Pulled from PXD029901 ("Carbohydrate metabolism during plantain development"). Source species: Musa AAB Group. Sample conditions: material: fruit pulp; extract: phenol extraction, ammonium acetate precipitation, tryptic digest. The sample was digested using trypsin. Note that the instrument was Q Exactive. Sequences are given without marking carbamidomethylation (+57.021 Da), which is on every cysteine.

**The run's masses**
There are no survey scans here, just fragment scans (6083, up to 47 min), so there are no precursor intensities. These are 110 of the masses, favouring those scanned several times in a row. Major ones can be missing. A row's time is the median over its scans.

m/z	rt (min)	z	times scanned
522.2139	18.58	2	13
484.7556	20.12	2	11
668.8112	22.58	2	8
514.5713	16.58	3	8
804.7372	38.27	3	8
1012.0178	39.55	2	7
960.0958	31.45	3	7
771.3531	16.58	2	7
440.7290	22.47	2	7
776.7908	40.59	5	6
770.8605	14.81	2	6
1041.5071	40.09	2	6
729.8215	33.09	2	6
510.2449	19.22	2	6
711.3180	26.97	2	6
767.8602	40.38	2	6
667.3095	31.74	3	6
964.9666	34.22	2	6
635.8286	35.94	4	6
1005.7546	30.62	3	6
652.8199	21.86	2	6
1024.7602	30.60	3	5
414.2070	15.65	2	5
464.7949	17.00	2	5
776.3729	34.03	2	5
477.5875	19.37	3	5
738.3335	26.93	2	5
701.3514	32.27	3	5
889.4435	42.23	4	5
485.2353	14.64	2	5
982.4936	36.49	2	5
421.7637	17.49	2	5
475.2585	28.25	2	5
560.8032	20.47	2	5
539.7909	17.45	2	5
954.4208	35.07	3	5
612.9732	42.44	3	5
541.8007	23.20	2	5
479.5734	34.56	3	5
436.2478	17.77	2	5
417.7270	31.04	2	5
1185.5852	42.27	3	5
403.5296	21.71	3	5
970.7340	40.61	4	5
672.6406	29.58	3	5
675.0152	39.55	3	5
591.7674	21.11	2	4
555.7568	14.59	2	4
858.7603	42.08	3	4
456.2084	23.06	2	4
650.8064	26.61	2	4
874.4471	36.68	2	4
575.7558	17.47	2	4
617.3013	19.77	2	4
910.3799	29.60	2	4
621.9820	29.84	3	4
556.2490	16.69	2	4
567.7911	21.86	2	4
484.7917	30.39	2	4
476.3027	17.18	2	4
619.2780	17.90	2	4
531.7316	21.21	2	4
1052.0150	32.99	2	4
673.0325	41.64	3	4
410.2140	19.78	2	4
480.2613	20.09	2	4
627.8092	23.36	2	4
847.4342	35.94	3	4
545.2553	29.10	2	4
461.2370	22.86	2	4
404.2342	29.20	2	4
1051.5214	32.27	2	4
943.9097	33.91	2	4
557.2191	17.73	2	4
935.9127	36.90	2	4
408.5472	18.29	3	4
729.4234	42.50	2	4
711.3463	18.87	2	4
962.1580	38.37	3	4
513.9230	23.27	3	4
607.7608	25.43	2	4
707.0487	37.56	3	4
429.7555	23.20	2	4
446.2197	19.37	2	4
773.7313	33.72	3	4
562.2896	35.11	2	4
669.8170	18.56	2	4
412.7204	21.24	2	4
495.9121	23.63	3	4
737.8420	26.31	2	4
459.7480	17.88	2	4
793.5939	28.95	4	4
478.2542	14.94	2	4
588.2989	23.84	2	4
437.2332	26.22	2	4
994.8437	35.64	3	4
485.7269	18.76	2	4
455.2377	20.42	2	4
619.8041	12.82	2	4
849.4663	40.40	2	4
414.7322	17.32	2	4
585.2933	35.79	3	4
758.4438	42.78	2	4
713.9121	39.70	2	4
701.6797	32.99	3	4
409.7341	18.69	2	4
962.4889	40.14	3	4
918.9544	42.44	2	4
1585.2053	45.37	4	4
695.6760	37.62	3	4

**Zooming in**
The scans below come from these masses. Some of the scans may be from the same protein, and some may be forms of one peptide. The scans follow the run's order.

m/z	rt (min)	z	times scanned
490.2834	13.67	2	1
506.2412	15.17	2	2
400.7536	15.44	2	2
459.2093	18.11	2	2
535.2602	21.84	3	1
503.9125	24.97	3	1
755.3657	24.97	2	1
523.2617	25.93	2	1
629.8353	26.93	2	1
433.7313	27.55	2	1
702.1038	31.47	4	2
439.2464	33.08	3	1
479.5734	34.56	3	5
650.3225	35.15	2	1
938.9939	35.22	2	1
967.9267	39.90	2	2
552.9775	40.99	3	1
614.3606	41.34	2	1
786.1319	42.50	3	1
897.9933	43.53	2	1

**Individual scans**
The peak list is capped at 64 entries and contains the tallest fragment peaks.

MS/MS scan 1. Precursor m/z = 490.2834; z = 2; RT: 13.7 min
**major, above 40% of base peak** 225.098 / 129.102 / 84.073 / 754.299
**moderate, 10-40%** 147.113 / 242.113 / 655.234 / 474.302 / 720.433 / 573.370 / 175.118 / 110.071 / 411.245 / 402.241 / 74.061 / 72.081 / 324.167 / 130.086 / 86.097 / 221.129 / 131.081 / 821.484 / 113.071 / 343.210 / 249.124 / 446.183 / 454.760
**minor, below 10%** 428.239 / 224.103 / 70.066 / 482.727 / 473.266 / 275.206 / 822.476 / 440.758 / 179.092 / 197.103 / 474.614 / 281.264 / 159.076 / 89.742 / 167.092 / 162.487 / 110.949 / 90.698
Peak labels:
147.113	y1
275.206	y2
474.302	y4
573.370	y5
720.433	y6
821.484	y7
411.245	y7 2+
454.760	y8 2+
159.076	b2
129.102	y1-H2O
130.086	y1-NH3
402.241	y7-H2O 2+
242.113	b3-H2O
131.081	a2
72.081	V immonium
74.061	T immonium
Proposed peptide: ASTFVAQKK (99%)

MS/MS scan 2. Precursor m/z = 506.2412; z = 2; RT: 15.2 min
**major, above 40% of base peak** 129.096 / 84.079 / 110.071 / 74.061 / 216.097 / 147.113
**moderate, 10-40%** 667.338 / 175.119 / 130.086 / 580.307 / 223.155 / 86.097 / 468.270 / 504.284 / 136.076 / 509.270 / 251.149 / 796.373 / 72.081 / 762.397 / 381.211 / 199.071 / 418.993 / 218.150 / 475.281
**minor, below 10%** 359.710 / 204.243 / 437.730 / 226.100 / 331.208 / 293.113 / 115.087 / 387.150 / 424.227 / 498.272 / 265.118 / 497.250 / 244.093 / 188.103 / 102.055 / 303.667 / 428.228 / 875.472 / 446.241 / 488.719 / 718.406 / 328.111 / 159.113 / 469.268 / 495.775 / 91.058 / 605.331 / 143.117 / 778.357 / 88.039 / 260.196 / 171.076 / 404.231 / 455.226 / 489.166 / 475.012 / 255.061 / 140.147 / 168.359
Peak labels:
147.113	y1
218.150	y2
381.211	y3
509.270	y5
580.307	y6
667.338	y7
796.373	y8
216.097	b2
130.086	y1-NH3
199.071	b2-NH3
328.111	b3-NH3
74.061	a1
188.103	a2
102.055	E immonium
136.076	Y immonium
Proposed peptide: TNESAGAYAK (99%)

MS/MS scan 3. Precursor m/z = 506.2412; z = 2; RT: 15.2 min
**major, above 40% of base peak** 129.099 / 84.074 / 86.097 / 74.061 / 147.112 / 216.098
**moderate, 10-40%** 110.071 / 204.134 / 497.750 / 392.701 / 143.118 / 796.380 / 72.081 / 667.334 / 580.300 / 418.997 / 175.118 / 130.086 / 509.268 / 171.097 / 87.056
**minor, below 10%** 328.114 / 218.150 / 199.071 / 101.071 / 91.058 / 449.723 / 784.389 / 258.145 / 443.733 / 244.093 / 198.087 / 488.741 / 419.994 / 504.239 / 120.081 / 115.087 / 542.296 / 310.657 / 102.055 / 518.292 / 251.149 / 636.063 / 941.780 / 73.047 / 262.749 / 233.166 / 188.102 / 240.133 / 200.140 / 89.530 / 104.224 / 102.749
Same precursor as scan 2 and at about the same time. Recurring here: that scan's b2, y1, y2, y5, y6, y7 and y8.
Peak labels:
147.112	y1
218.150	y2
509.268	y5
580.300	y6
667.334	y7
796.380	y8
216.098	b2
130.086	y1-NH3
200.140	y2-H2O
198.087	b2-H2O
199.071	b2-NH3
328.114	b3-NH3
74.061	a1
188.102	a2
87.056	N immonium
102.055	E immonium
Proposed peptide: TNESAGAYAK (99%)

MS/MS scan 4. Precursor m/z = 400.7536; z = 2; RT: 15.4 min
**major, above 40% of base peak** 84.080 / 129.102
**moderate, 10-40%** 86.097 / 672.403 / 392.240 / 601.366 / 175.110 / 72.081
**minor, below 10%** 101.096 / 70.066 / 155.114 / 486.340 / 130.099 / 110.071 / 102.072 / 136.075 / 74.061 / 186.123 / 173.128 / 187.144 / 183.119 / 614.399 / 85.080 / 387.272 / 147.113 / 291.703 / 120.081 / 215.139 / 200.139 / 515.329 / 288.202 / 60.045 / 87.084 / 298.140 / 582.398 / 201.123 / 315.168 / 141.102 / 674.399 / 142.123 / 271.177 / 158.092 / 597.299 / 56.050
Peak labels:
288.202	y2
387.272	y3
486.340	y4
601.366	y5
672.403	y6
200.139	b2
315.168	b3
158.092	y1-NH3
271.177	y2-NH3
298.140	b3-NH3
392.240	prec-NH3 2+
72.081	V immonium
84.080	K-NH3 immonium
86.097	L/I immonium
Proposed peptide: KADVVLR (99%)

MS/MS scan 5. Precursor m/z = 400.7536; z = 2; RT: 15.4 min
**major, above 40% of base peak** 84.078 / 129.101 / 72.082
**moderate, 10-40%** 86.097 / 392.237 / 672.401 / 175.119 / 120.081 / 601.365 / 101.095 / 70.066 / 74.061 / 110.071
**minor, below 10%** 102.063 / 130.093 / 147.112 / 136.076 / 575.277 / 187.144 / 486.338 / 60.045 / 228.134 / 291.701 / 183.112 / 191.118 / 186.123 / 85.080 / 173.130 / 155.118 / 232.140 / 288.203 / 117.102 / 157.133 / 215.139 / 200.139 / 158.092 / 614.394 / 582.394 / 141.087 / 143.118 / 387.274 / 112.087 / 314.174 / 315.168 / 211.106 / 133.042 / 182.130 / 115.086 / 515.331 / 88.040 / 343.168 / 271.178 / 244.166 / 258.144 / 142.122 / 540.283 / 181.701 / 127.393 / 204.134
Same precursor as scan 4 and at about the same time. Recurring here: that scan's b2, b3, y2, y3, y4, y5 and y6.
Peak labels:
175.119	y1
288.203	y2
387.274	y3
486.338	y4
601.365	y5
672.401	y6
200.139	b2
315.168	b3
158.092	y1-NH3
271.178	y2-NH3
182.130	b2-H2O
183.112	b2-NH3
392.237	prec-NH3 2+
72.082	V immonium
86.097	L/I immonium
88.040	D immonium
112.087	R-NH3 immonium
Proposed peptide: KADVVLR (99%)

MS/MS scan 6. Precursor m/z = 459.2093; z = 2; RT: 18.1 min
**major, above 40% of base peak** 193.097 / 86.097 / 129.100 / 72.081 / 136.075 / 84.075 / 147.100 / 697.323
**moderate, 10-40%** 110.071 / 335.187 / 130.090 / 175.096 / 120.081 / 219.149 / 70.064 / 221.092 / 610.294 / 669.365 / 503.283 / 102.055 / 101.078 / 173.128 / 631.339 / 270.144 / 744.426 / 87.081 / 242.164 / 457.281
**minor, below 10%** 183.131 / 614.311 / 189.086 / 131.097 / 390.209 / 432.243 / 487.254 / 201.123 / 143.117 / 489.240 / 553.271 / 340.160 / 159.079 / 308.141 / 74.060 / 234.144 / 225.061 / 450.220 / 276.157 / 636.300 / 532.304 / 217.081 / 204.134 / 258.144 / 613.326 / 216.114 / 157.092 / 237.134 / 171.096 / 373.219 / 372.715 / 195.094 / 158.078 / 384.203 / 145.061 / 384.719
Peak labels:
390.209	y3
553.271	y4
610.294	y5
697.323	y6
221.092	b2
340.160	y6-H2O 2+
193.097	a2
74.060	T immonium
136.075	Y immonium
Proposed peptide: GYSGYNTR (98%)
Apparently also in the isolation window: SSLQAGVEK/2 at m/z 459.75, with y2 276.157, y4 432.243, b5 487.254, y5 503.283, y6 631.339, y7 744.426

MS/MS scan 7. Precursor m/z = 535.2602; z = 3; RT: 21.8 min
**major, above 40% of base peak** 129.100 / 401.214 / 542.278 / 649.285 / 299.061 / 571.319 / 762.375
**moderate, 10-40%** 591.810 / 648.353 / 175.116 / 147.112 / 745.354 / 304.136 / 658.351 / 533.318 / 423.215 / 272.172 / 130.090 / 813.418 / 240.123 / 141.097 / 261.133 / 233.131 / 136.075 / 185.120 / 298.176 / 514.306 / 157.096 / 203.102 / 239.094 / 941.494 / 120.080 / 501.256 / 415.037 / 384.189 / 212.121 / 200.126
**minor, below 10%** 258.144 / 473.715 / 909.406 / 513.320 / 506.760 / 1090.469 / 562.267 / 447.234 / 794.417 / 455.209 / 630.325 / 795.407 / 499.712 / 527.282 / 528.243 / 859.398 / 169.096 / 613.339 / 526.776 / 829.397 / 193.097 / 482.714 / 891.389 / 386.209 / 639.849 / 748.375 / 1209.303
Peak labels:
175.116	y1
401.214	y3
514.306	y4
571.319	y5
658.351	y6
630.325	b6
745.354	b7
859.398	b8
473.715	b9 2+
1090.469	b11
384.189	y3-NH3
258.144	internal SGL
Proposed peptide: LRDTSGDNSSGLPER (99%)

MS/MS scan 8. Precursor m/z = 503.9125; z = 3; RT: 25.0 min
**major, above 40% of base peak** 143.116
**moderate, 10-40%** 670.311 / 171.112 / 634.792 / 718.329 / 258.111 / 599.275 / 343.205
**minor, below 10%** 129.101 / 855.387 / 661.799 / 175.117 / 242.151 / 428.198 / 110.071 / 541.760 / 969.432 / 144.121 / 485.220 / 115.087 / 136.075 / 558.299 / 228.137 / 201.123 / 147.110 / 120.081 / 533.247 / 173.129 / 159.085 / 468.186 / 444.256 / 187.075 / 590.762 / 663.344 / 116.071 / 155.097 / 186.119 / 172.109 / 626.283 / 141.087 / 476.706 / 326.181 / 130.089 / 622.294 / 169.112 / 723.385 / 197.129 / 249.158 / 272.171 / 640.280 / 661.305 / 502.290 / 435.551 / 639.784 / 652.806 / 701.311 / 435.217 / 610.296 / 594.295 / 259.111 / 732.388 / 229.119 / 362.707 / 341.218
Peak labels:
175.117	y1
343.205	y3
172.109	y3 2+
444.256	y4
558.299	y5
718.329	y6
855.387	y7
428.198	y7 2+
969.432	y8
485.220	y8 2+
541.760	y9 2+
599.275	y10 2+
634.792	y11 2+
670.311	y12 2+
171.112	b2
242.151	b3
326.181	y3-NH3
476.706	y8-NH3 2+
533.247	y9-NH3 2+
590.762	y10-NH3 2+
626.283	y11-NH3 2+
661.305	y12-H2O 2+
661.799	y12-NH3 2+
143.116	a2
201.123	internal DL-CO
229.119	internal DL
110.071	H immonium
Proposed peptide: GIAADLNHCNTPAR (99%)

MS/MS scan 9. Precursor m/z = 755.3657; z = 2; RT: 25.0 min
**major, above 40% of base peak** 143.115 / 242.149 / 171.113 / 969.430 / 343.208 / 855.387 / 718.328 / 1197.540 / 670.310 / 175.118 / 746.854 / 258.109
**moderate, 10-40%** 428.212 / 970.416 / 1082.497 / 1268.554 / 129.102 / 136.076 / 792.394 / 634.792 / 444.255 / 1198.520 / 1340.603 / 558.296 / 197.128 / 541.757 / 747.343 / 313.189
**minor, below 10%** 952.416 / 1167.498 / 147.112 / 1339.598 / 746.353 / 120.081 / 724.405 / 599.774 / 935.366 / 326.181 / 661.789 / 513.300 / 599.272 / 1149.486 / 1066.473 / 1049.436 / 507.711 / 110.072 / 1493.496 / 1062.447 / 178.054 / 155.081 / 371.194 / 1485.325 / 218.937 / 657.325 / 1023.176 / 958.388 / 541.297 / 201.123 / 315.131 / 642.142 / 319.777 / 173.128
Same neutral mass as scan 8, at another charge and at about the same time. Shared peaks include scan 8's y5, y6, y7, y8, y9 2+, y10 2+, y11 2+ and y12 2+.
Peak labels:
175.118	y1
343.208	y3
444.255	y4
558.296	y5
718.328	y6
855.387	y7
969.430	y8
541.757	y9 2+
1197.540	y10
599.272	y10 2+
634.792	y11 2+
670.310	y12 2+
171.113	b2
242.149	b3
313.189	b4
428.212	b5
541.297	b6
792.394	b8
1066.473	b10
326.181	y3-NH3
1049.436	b10-NH3
513.300	a6
746.353	prec-H2O 2+
746.854	prec-NH3 2+
258.109	internal AAD
371.194	internal IAAD
110.072	H immonium
599.774	y10 2+ 13C
Proposed peptide: GIAADLNHCNTPAR (99%)

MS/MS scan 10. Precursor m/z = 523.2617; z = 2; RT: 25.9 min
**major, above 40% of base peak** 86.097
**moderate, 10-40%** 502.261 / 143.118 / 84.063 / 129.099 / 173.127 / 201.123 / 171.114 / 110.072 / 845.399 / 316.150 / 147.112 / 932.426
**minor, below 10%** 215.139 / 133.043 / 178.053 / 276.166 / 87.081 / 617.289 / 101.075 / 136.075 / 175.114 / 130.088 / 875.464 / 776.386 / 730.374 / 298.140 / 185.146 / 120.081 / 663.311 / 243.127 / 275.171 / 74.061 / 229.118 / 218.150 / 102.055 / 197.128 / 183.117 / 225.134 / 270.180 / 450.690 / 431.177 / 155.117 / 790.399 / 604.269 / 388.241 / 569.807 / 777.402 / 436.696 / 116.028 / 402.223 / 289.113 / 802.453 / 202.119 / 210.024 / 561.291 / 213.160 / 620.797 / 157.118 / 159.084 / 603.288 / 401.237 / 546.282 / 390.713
Peak labels:
276.166	y2
502.261	y4
617.289	y5
730.374	y6
845.399	y7
932.426	y8
201.123	b2
316.150	b3
298.140	b3-H2O
173.127	a2
229.118	internal DL
431.177	internal SDLD
74.061	T immonium
86.097	L/I immonium
102.055	E immonium
Proposed peptide: LSDLDPETR (99%)

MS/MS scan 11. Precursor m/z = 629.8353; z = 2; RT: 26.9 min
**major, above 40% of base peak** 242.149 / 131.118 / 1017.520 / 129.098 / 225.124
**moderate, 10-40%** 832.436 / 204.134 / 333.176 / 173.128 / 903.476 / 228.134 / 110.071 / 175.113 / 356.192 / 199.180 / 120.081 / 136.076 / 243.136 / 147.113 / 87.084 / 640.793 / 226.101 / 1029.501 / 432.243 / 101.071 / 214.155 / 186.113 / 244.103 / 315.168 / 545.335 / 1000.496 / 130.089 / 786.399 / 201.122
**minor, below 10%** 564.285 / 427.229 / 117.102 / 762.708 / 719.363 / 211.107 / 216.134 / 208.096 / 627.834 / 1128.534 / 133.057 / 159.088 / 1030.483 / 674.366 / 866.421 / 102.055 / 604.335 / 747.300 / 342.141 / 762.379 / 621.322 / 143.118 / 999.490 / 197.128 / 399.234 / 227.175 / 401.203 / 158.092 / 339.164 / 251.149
Peak labels:
147.113	y1
204.134	y2
333.176	y3
432.243	y4
674.366	y6
832.436	y8
903.476	y9
1017.520	y10
242.149	b2
356.192	b3
427.229	b4
315.168	y3-H2O
1000.496	y10-NH3
564.285	y11-H2O 2+
225.124	b2-NH3
339.164	b3-NH3
214.155	a2
399.234	a4
621.322	prec-NH3 2+
243.136	internal EL
401.203	internal GTEL
101.071	Q immonium
102.055	E immonium
Proposed peptide: LQNAGTELVEGK (99%)

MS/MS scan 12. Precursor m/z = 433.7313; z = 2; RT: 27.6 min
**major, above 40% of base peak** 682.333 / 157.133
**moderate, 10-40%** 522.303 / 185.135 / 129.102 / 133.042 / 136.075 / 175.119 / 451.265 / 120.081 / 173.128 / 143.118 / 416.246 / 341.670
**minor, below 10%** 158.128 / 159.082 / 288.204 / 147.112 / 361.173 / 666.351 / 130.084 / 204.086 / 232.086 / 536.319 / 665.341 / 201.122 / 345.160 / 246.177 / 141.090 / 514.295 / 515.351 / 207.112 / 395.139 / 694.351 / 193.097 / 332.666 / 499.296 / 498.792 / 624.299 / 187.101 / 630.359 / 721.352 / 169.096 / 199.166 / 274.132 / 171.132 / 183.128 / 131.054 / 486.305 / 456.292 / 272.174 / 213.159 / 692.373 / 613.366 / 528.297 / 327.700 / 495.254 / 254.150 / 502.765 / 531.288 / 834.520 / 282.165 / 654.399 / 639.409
Peak labels:
175.119	y1
288.204	y2
451.265	y3
522.303	y4
682.333	y5
341.670	y5 2+
345.160	b3
157.133	a2
395.139	internal CAY
133.042	C(cam) immonium
136.075	Y immonium
Proposed peptide: AICAYLR (98%)

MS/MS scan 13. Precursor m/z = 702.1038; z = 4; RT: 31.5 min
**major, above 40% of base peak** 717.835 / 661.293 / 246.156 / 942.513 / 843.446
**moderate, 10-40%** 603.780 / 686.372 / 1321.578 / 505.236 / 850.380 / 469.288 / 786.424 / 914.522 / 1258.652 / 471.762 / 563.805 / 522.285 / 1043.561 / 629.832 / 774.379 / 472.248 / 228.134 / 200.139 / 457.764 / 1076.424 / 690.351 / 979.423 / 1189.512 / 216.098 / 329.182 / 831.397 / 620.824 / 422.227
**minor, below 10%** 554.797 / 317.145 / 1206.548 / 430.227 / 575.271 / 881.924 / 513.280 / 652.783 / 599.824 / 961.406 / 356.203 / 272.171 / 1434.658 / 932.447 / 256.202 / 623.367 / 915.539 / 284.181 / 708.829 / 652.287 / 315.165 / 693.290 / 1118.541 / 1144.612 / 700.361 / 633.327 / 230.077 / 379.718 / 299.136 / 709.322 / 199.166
Peak labels:
246.156	y2
505.236	y5
633.327	y6
690.351	y7
850.380	y8
979.423	y9
575.271	y11 2+
1206.548	y12
603.780	y12 2+
356.203	b4
469.288	b5
623.367	b7
786.424	b8
843.446	b9
422.227	b9 2+
942.513	b10
471.762	b10 2+
1043.561	b11
522.285	b11 2+
1144.612	b12
1258.652	b13
629.832	b13 2+
686.372	b14 2+
216.098	y4-NH3 2+
961.406	y9-H2O
652.287	y13-NH3 2+
708.829	y14-NH3 2+
513.280	b11-H2O 2+
563.805	b12-H2O 2+
620.824	b13-H2O 2+
914.522	a10
200.139	internal NI-CO
228.134	internal NI
299.136	internal TTN-H2O
317.145	internal TTN
329.182	internal TNI
430.227	internal TTNI
652.783	y13-NH3 2+ 13C
Proposed peptide: AAGRLPGYGVTTNIINGGLECGKGSDAR as its M+1 isotope (90%)

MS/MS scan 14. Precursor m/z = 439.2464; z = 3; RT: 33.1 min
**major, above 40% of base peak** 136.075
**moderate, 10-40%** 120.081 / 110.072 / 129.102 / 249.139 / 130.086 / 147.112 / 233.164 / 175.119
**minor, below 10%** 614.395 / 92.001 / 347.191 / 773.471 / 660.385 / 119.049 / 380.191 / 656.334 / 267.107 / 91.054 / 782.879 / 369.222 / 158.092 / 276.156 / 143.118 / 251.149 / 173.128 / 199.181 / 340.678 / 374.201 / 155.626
Peak labels:
147.112	y1
276.156	y2
347.191	y3
660.385	y6
773.471	y7
656.334	b5
129.102	y1-H2O
130.086	y1-NH3
251.149	internal HL
267.107	internal EH
380.191	internal LEH
110.072	H immonium
136.075	Y immonium
Proposed peptide: YLEHLLSIAEK (99%)

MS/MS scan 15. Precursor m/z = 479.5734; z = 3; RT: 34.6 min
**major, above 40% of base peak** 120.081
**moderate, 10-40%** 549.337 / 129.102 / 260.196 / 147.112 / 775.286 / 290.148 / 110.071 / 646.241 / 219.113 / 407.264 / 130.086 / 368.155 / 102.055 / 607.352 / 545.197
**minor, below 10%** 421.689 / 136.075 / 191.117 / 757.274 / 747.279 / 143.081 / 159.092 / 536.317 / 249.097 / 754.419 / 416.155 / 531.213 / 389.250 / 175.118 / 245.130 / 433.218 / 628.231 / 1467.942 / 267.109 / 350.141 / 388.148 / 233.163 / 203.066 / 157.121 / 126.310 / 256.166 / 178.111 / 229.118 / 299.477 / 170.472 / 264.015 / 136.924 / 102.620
Peak labels: no assignments
Proposed peptide: not identified

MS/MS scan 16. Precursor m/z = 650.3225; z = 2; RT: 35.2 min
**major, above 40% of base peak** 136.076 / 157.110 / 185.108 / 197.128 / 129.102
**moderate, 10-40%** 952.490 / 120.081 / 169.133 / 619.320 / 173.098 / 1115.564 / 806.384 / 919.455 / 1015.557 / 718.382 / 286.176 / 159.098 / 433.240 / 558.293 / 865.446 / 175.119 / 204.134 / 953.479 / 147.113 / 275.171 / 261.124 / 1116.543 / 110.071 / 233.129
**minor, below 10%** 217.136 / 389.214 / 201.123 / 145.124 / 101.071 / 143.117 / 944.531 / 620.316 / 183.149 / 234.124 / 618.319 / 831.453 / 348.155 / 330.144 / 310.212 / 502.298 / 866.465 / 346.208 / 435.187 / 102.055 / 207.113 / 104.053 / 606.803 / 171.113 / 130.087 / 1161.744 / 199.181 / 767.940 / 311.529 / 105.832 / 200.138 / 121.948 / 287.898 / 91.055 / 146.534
Peak labels:
147.113	y1
204.134	y2
275.171	y3
346.208	y4
433.240	y5
619.320	y6
718.382	y7
952.490	y9
606.803	y11 2+
348.155	b3
435.187	b4
129.102	y1-H2O
130.087	y1-NH3
330.144	b3-H2O
120.081	F immonium
136.076	Y immonium
Proposed peptide: SPYSFVWSAAGK (99%)
Apparently also in the isolation window: TAIAIDTILNQK/2 at m/z 650.88, with b3 286.176, y3 389.214, y4 502.298, y7 831.453

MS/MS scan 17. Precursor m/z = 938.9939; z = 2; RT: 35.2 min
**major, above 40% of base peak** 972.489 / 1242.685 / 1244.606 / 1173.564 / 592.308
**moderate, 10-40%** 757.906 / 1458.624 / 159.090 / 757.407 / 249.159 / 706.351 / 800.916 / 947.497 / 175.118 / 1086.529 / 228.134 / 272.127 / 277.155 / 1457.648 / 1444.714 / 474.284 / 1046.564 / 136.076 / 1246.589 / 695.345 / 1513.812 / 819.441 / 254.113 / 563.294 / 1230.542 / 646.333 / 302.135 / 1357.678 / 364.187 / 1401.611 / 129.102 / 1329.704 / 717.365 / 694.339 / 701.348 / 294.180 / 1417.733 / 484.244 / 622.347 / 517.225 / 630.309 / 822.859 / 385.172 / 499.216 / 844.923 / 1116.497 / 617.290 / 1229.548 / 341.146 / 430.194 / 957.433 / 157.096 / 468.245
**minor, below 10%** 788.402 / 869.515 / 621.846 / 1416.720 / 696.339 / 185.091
Peak labels:
294.180	y2
592.308	y5
706.351	y6
819.441	y7
947.497	y8
1046.564	y9
1242.685	y11
621.846	y11 2+
1329.704	y12
1513.812	y14
757.407	y14 2+
800.916	y15 2+
277.155	b2
364.187	b3
129.102	y1-H2O
617.290	b6-H2O
249.159	a2
468.245	internal PSSPV
136.076	Y immonium
622.347	y11 2+ 13C
757.906	y14 2+ 13C
Proposed peptide: LYSPSSPVVQLNPSNFK (99%)

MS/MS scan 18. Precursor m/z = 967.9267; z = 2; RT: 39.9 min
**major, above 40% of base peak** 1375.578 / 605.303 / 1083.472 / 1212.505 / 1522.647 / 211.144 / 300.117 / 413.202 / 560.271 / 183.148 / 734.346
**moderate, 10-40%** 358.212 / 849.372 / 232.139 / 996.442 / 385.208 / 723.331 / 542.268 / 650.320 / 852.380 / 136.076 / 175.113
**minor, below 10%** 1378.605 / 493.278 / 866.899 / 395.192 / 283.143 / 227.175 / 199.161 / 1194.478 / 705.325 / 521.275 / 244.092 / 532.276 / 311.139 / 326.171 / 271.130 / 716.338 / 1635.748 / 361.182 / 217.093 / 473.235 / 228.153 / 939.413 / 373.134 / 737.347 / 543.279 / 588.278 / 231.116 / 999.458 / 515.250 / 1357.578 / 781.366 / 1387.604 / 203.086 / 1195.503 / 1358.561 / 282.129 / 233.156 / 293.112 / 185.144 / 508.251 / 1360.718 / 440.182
Peak labels: no assignments
Proposed peptide: unassigned

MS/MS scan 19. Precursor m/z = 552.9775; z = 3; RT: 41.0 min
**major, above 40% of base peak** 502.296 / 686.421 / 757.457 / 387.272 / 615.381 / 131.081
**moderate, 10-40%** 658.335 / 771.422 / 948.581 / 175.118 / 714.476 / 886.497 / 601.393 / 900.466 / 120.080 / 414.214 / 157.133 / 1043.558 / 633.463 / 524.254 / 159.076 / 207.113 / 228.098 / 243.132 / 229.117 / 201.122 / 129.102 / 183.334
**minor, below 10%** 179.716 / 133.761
Peak labels:
175.118	y1
387.272	y3
502.296	y4
615.381	y5
686.421	y6
757.457	y7
886.497	y8
414.214	b4
658.335	b6
771.422	b7
900.466	b8
201.122	internal ID-CO
229.117	internal ID
243.132	internal LE
120.080	F immonium
Proposed peptide: KGPMPFLEAAIDLVR (99%)

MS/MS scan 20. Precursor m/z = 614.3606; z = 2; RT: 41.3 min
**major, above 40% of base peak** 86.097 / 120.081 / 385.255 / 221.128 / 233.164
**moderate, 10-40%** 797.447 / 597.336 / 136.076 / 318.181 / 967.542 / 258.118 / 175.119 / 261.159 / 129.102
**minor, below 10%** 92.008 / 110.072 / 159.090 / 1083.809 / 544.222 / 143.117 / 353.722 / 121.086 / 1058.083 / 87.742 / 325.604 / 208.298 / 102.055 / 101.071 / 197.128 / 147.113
Peak labels:
175.119	y1
385.255	y3
597.336	y5
797.447	y7
967.542	y9
261.159	b2
318.181	b3
233.164	a2
86.097	L/I immonium
120.081	F immonium
Proposed peptide: LFGLSLPDPLR (98%)

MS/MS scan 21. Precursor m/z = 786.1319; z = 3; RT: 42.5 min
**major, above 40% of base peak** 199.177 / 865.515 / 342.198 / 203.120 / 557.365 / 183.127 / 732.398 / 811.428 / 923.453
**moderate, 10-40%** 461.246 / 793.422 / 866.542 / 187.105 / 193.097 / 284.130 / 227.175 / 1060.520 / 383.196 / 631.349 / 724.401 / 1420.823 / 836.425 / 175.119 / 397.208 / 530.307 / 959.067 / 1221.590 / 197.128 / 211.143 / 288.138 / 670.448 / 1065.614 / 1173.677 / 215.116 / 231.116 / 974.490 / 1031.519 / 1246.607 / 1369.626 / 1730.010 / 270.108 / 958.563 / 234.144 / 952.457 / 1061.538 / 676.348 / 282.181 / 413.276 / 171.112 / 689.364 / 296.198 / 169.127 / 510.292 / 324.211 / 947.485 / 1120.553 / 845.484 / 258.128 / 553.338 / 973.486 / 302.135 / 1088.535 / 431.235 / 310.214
Peak labels:
234.144	y2
557.365	y5
670.448	y6
1420.823	y14
1730.010	y17
865.515	y17 2+
958.563	y19 2+
1065.614	y21 2+
227.175	b2
342.198	b3
510.292	b5-H2O
199.177	a2
296.198	internal VPV
302.135	internal DVS
310.214	internal PVI
959.067	y19 2+ 13C
Proposed peptide: LIDVSVPVIGGHDGITILPLLSK (90%)

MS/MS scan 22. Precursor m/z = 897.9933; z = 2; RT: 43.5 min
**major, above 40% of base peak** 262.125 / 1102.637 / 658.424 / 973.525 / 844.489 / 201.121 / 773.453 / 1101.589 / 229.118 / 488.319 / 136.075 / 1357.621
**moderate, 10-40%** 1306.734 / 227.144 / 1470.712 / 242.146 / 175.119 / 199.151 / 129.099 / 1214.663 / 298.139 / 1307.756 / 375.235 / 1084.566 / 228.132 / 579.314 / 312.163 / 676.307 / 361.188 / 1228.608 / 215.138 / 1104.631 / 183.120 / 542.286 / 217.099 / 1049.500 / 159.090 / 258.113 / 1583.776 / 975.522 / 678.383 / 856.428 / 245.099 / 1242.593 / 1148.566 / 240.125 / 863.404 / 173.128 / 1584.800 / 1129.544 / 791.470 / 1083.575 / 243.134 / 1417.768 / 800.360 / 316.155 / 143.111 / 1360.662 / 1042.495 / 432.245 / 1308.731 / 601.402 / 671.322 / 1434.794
Peak labels:
432.245	y4
579.314	y5
678.383	y6
791.470	y7
1102.637	y10
1306.734	y12
1434.794	y13
361.188	b3
773.453	y7-H2O
1417.768	y13-NH3
676.307	b6-NH3
Proposed peptide: FNVQGFPTILVFGLDK (90%)

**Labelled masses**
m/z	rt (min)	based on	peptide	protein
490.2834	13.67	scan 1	ASTFVAQKK	malate dehydrogenase (A0A804L0C9)
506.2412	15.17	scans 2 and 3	TNESAGAYAK	a variant or close relative of (wild Malaysian banana) hypothetical protein (A0A804JVK4)
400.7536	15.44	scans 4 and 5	KADVVLR	(wild Malaysian banana) hypothetical protein (A0A804JVK4)
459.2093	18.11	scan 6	GYSGYNTR	(wild Malaysian banana) hypothetical protein (A0A804JVK4)
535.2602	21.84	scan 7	LRDTSGDNSSGLPER	(wild Malaysian banana) hypothetical protein (A0A804JVK4)
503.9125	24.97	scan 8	GIAADLNHCNTPAR	malate dehydrogenase (A0A804L0C9)
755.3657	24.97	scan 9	GIAADLNHCNTPAR	malate dehydrogenase (A0A804L0C9)
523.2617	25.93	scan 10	LSDLDPETR	(wild Malaysian banana) hypothetical protein (A0A804L6P6)
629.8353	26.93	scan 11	LQNAGTELVEGK	malate dehydrogenase (A0A804L0C9)
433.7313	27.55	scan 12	AICAYLR	(wild Malaysian banana) hypothetical protein (A0A804JVK4)
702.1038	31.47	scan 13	AAGRLPGYGVTTNIINGGLECGKGSDAR as its M+1 isotope	chitinase (A0A804IH58)
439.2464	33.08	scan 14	YLEHLLSIAEK	protein disulfide-isomerase (A0A804JUY1)
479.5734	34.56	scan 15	unknown	-
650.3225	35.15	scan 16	SPYSFVWSAAGK	protein disulfide-isomerase (A0A804JUY1)
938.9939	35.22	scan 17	LYSPSSPVVQLNPSNFK	protein disulfide-isomerase (A0A804JUY1)
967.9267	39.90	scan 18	unknown	-
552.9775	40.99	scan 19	KGPMPFLEAAIDLVR	(wild Malaysian banana) hypothetical protein (A0A804L6P6)
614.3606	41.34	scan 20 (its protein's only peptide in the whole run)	LFGLSLPDPLR	(wild Malaysian banana) hypothetical protein (A0A804IPU9) (rests on one peptide)
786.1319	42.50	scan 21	LIDVSVPVIGGHDGITILPLLSK	malate dehydrogenase (A0A804L0C9)
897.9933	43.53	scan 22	FNVQGFPTILVFGLDK	protein disulfide-isomerase (A0A804JUY1)

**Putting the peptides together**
- Scans 1, 8, 9, 11 and 21: 4 peptides of malate dehydrogenase (GSMUA_328180.1, A0A804L0C9, Musa acuminata). These scans cover residues 133-146, 247-255, 259-281 and 300-311 of its 416 residues.
- Scans 2, 3, 4, 5, 6, 7 and 12: 5 peptides of (wild Malaysian banana) hypothetical protein (GSMUA_41000.1, A0A804JVK4, Musa acuminata) or of its close relatives.
- Scans 10 and 19: 2 peptides of (wild Malaysian banana) hypothetical protein (GSMUA_13450.1, A0A804L6P6, Musa acuminata). These scans cover residues 42-56 and 251-259 of its 306 residues.
- Scans 14, 16, 17 and 22: 4 peptides of protein disulfide-isomerase (A0A804JUY1, Musa acuminata). These scans cover residues 21-37, 223-238, 308-318 and 322-333 of its 431 residues.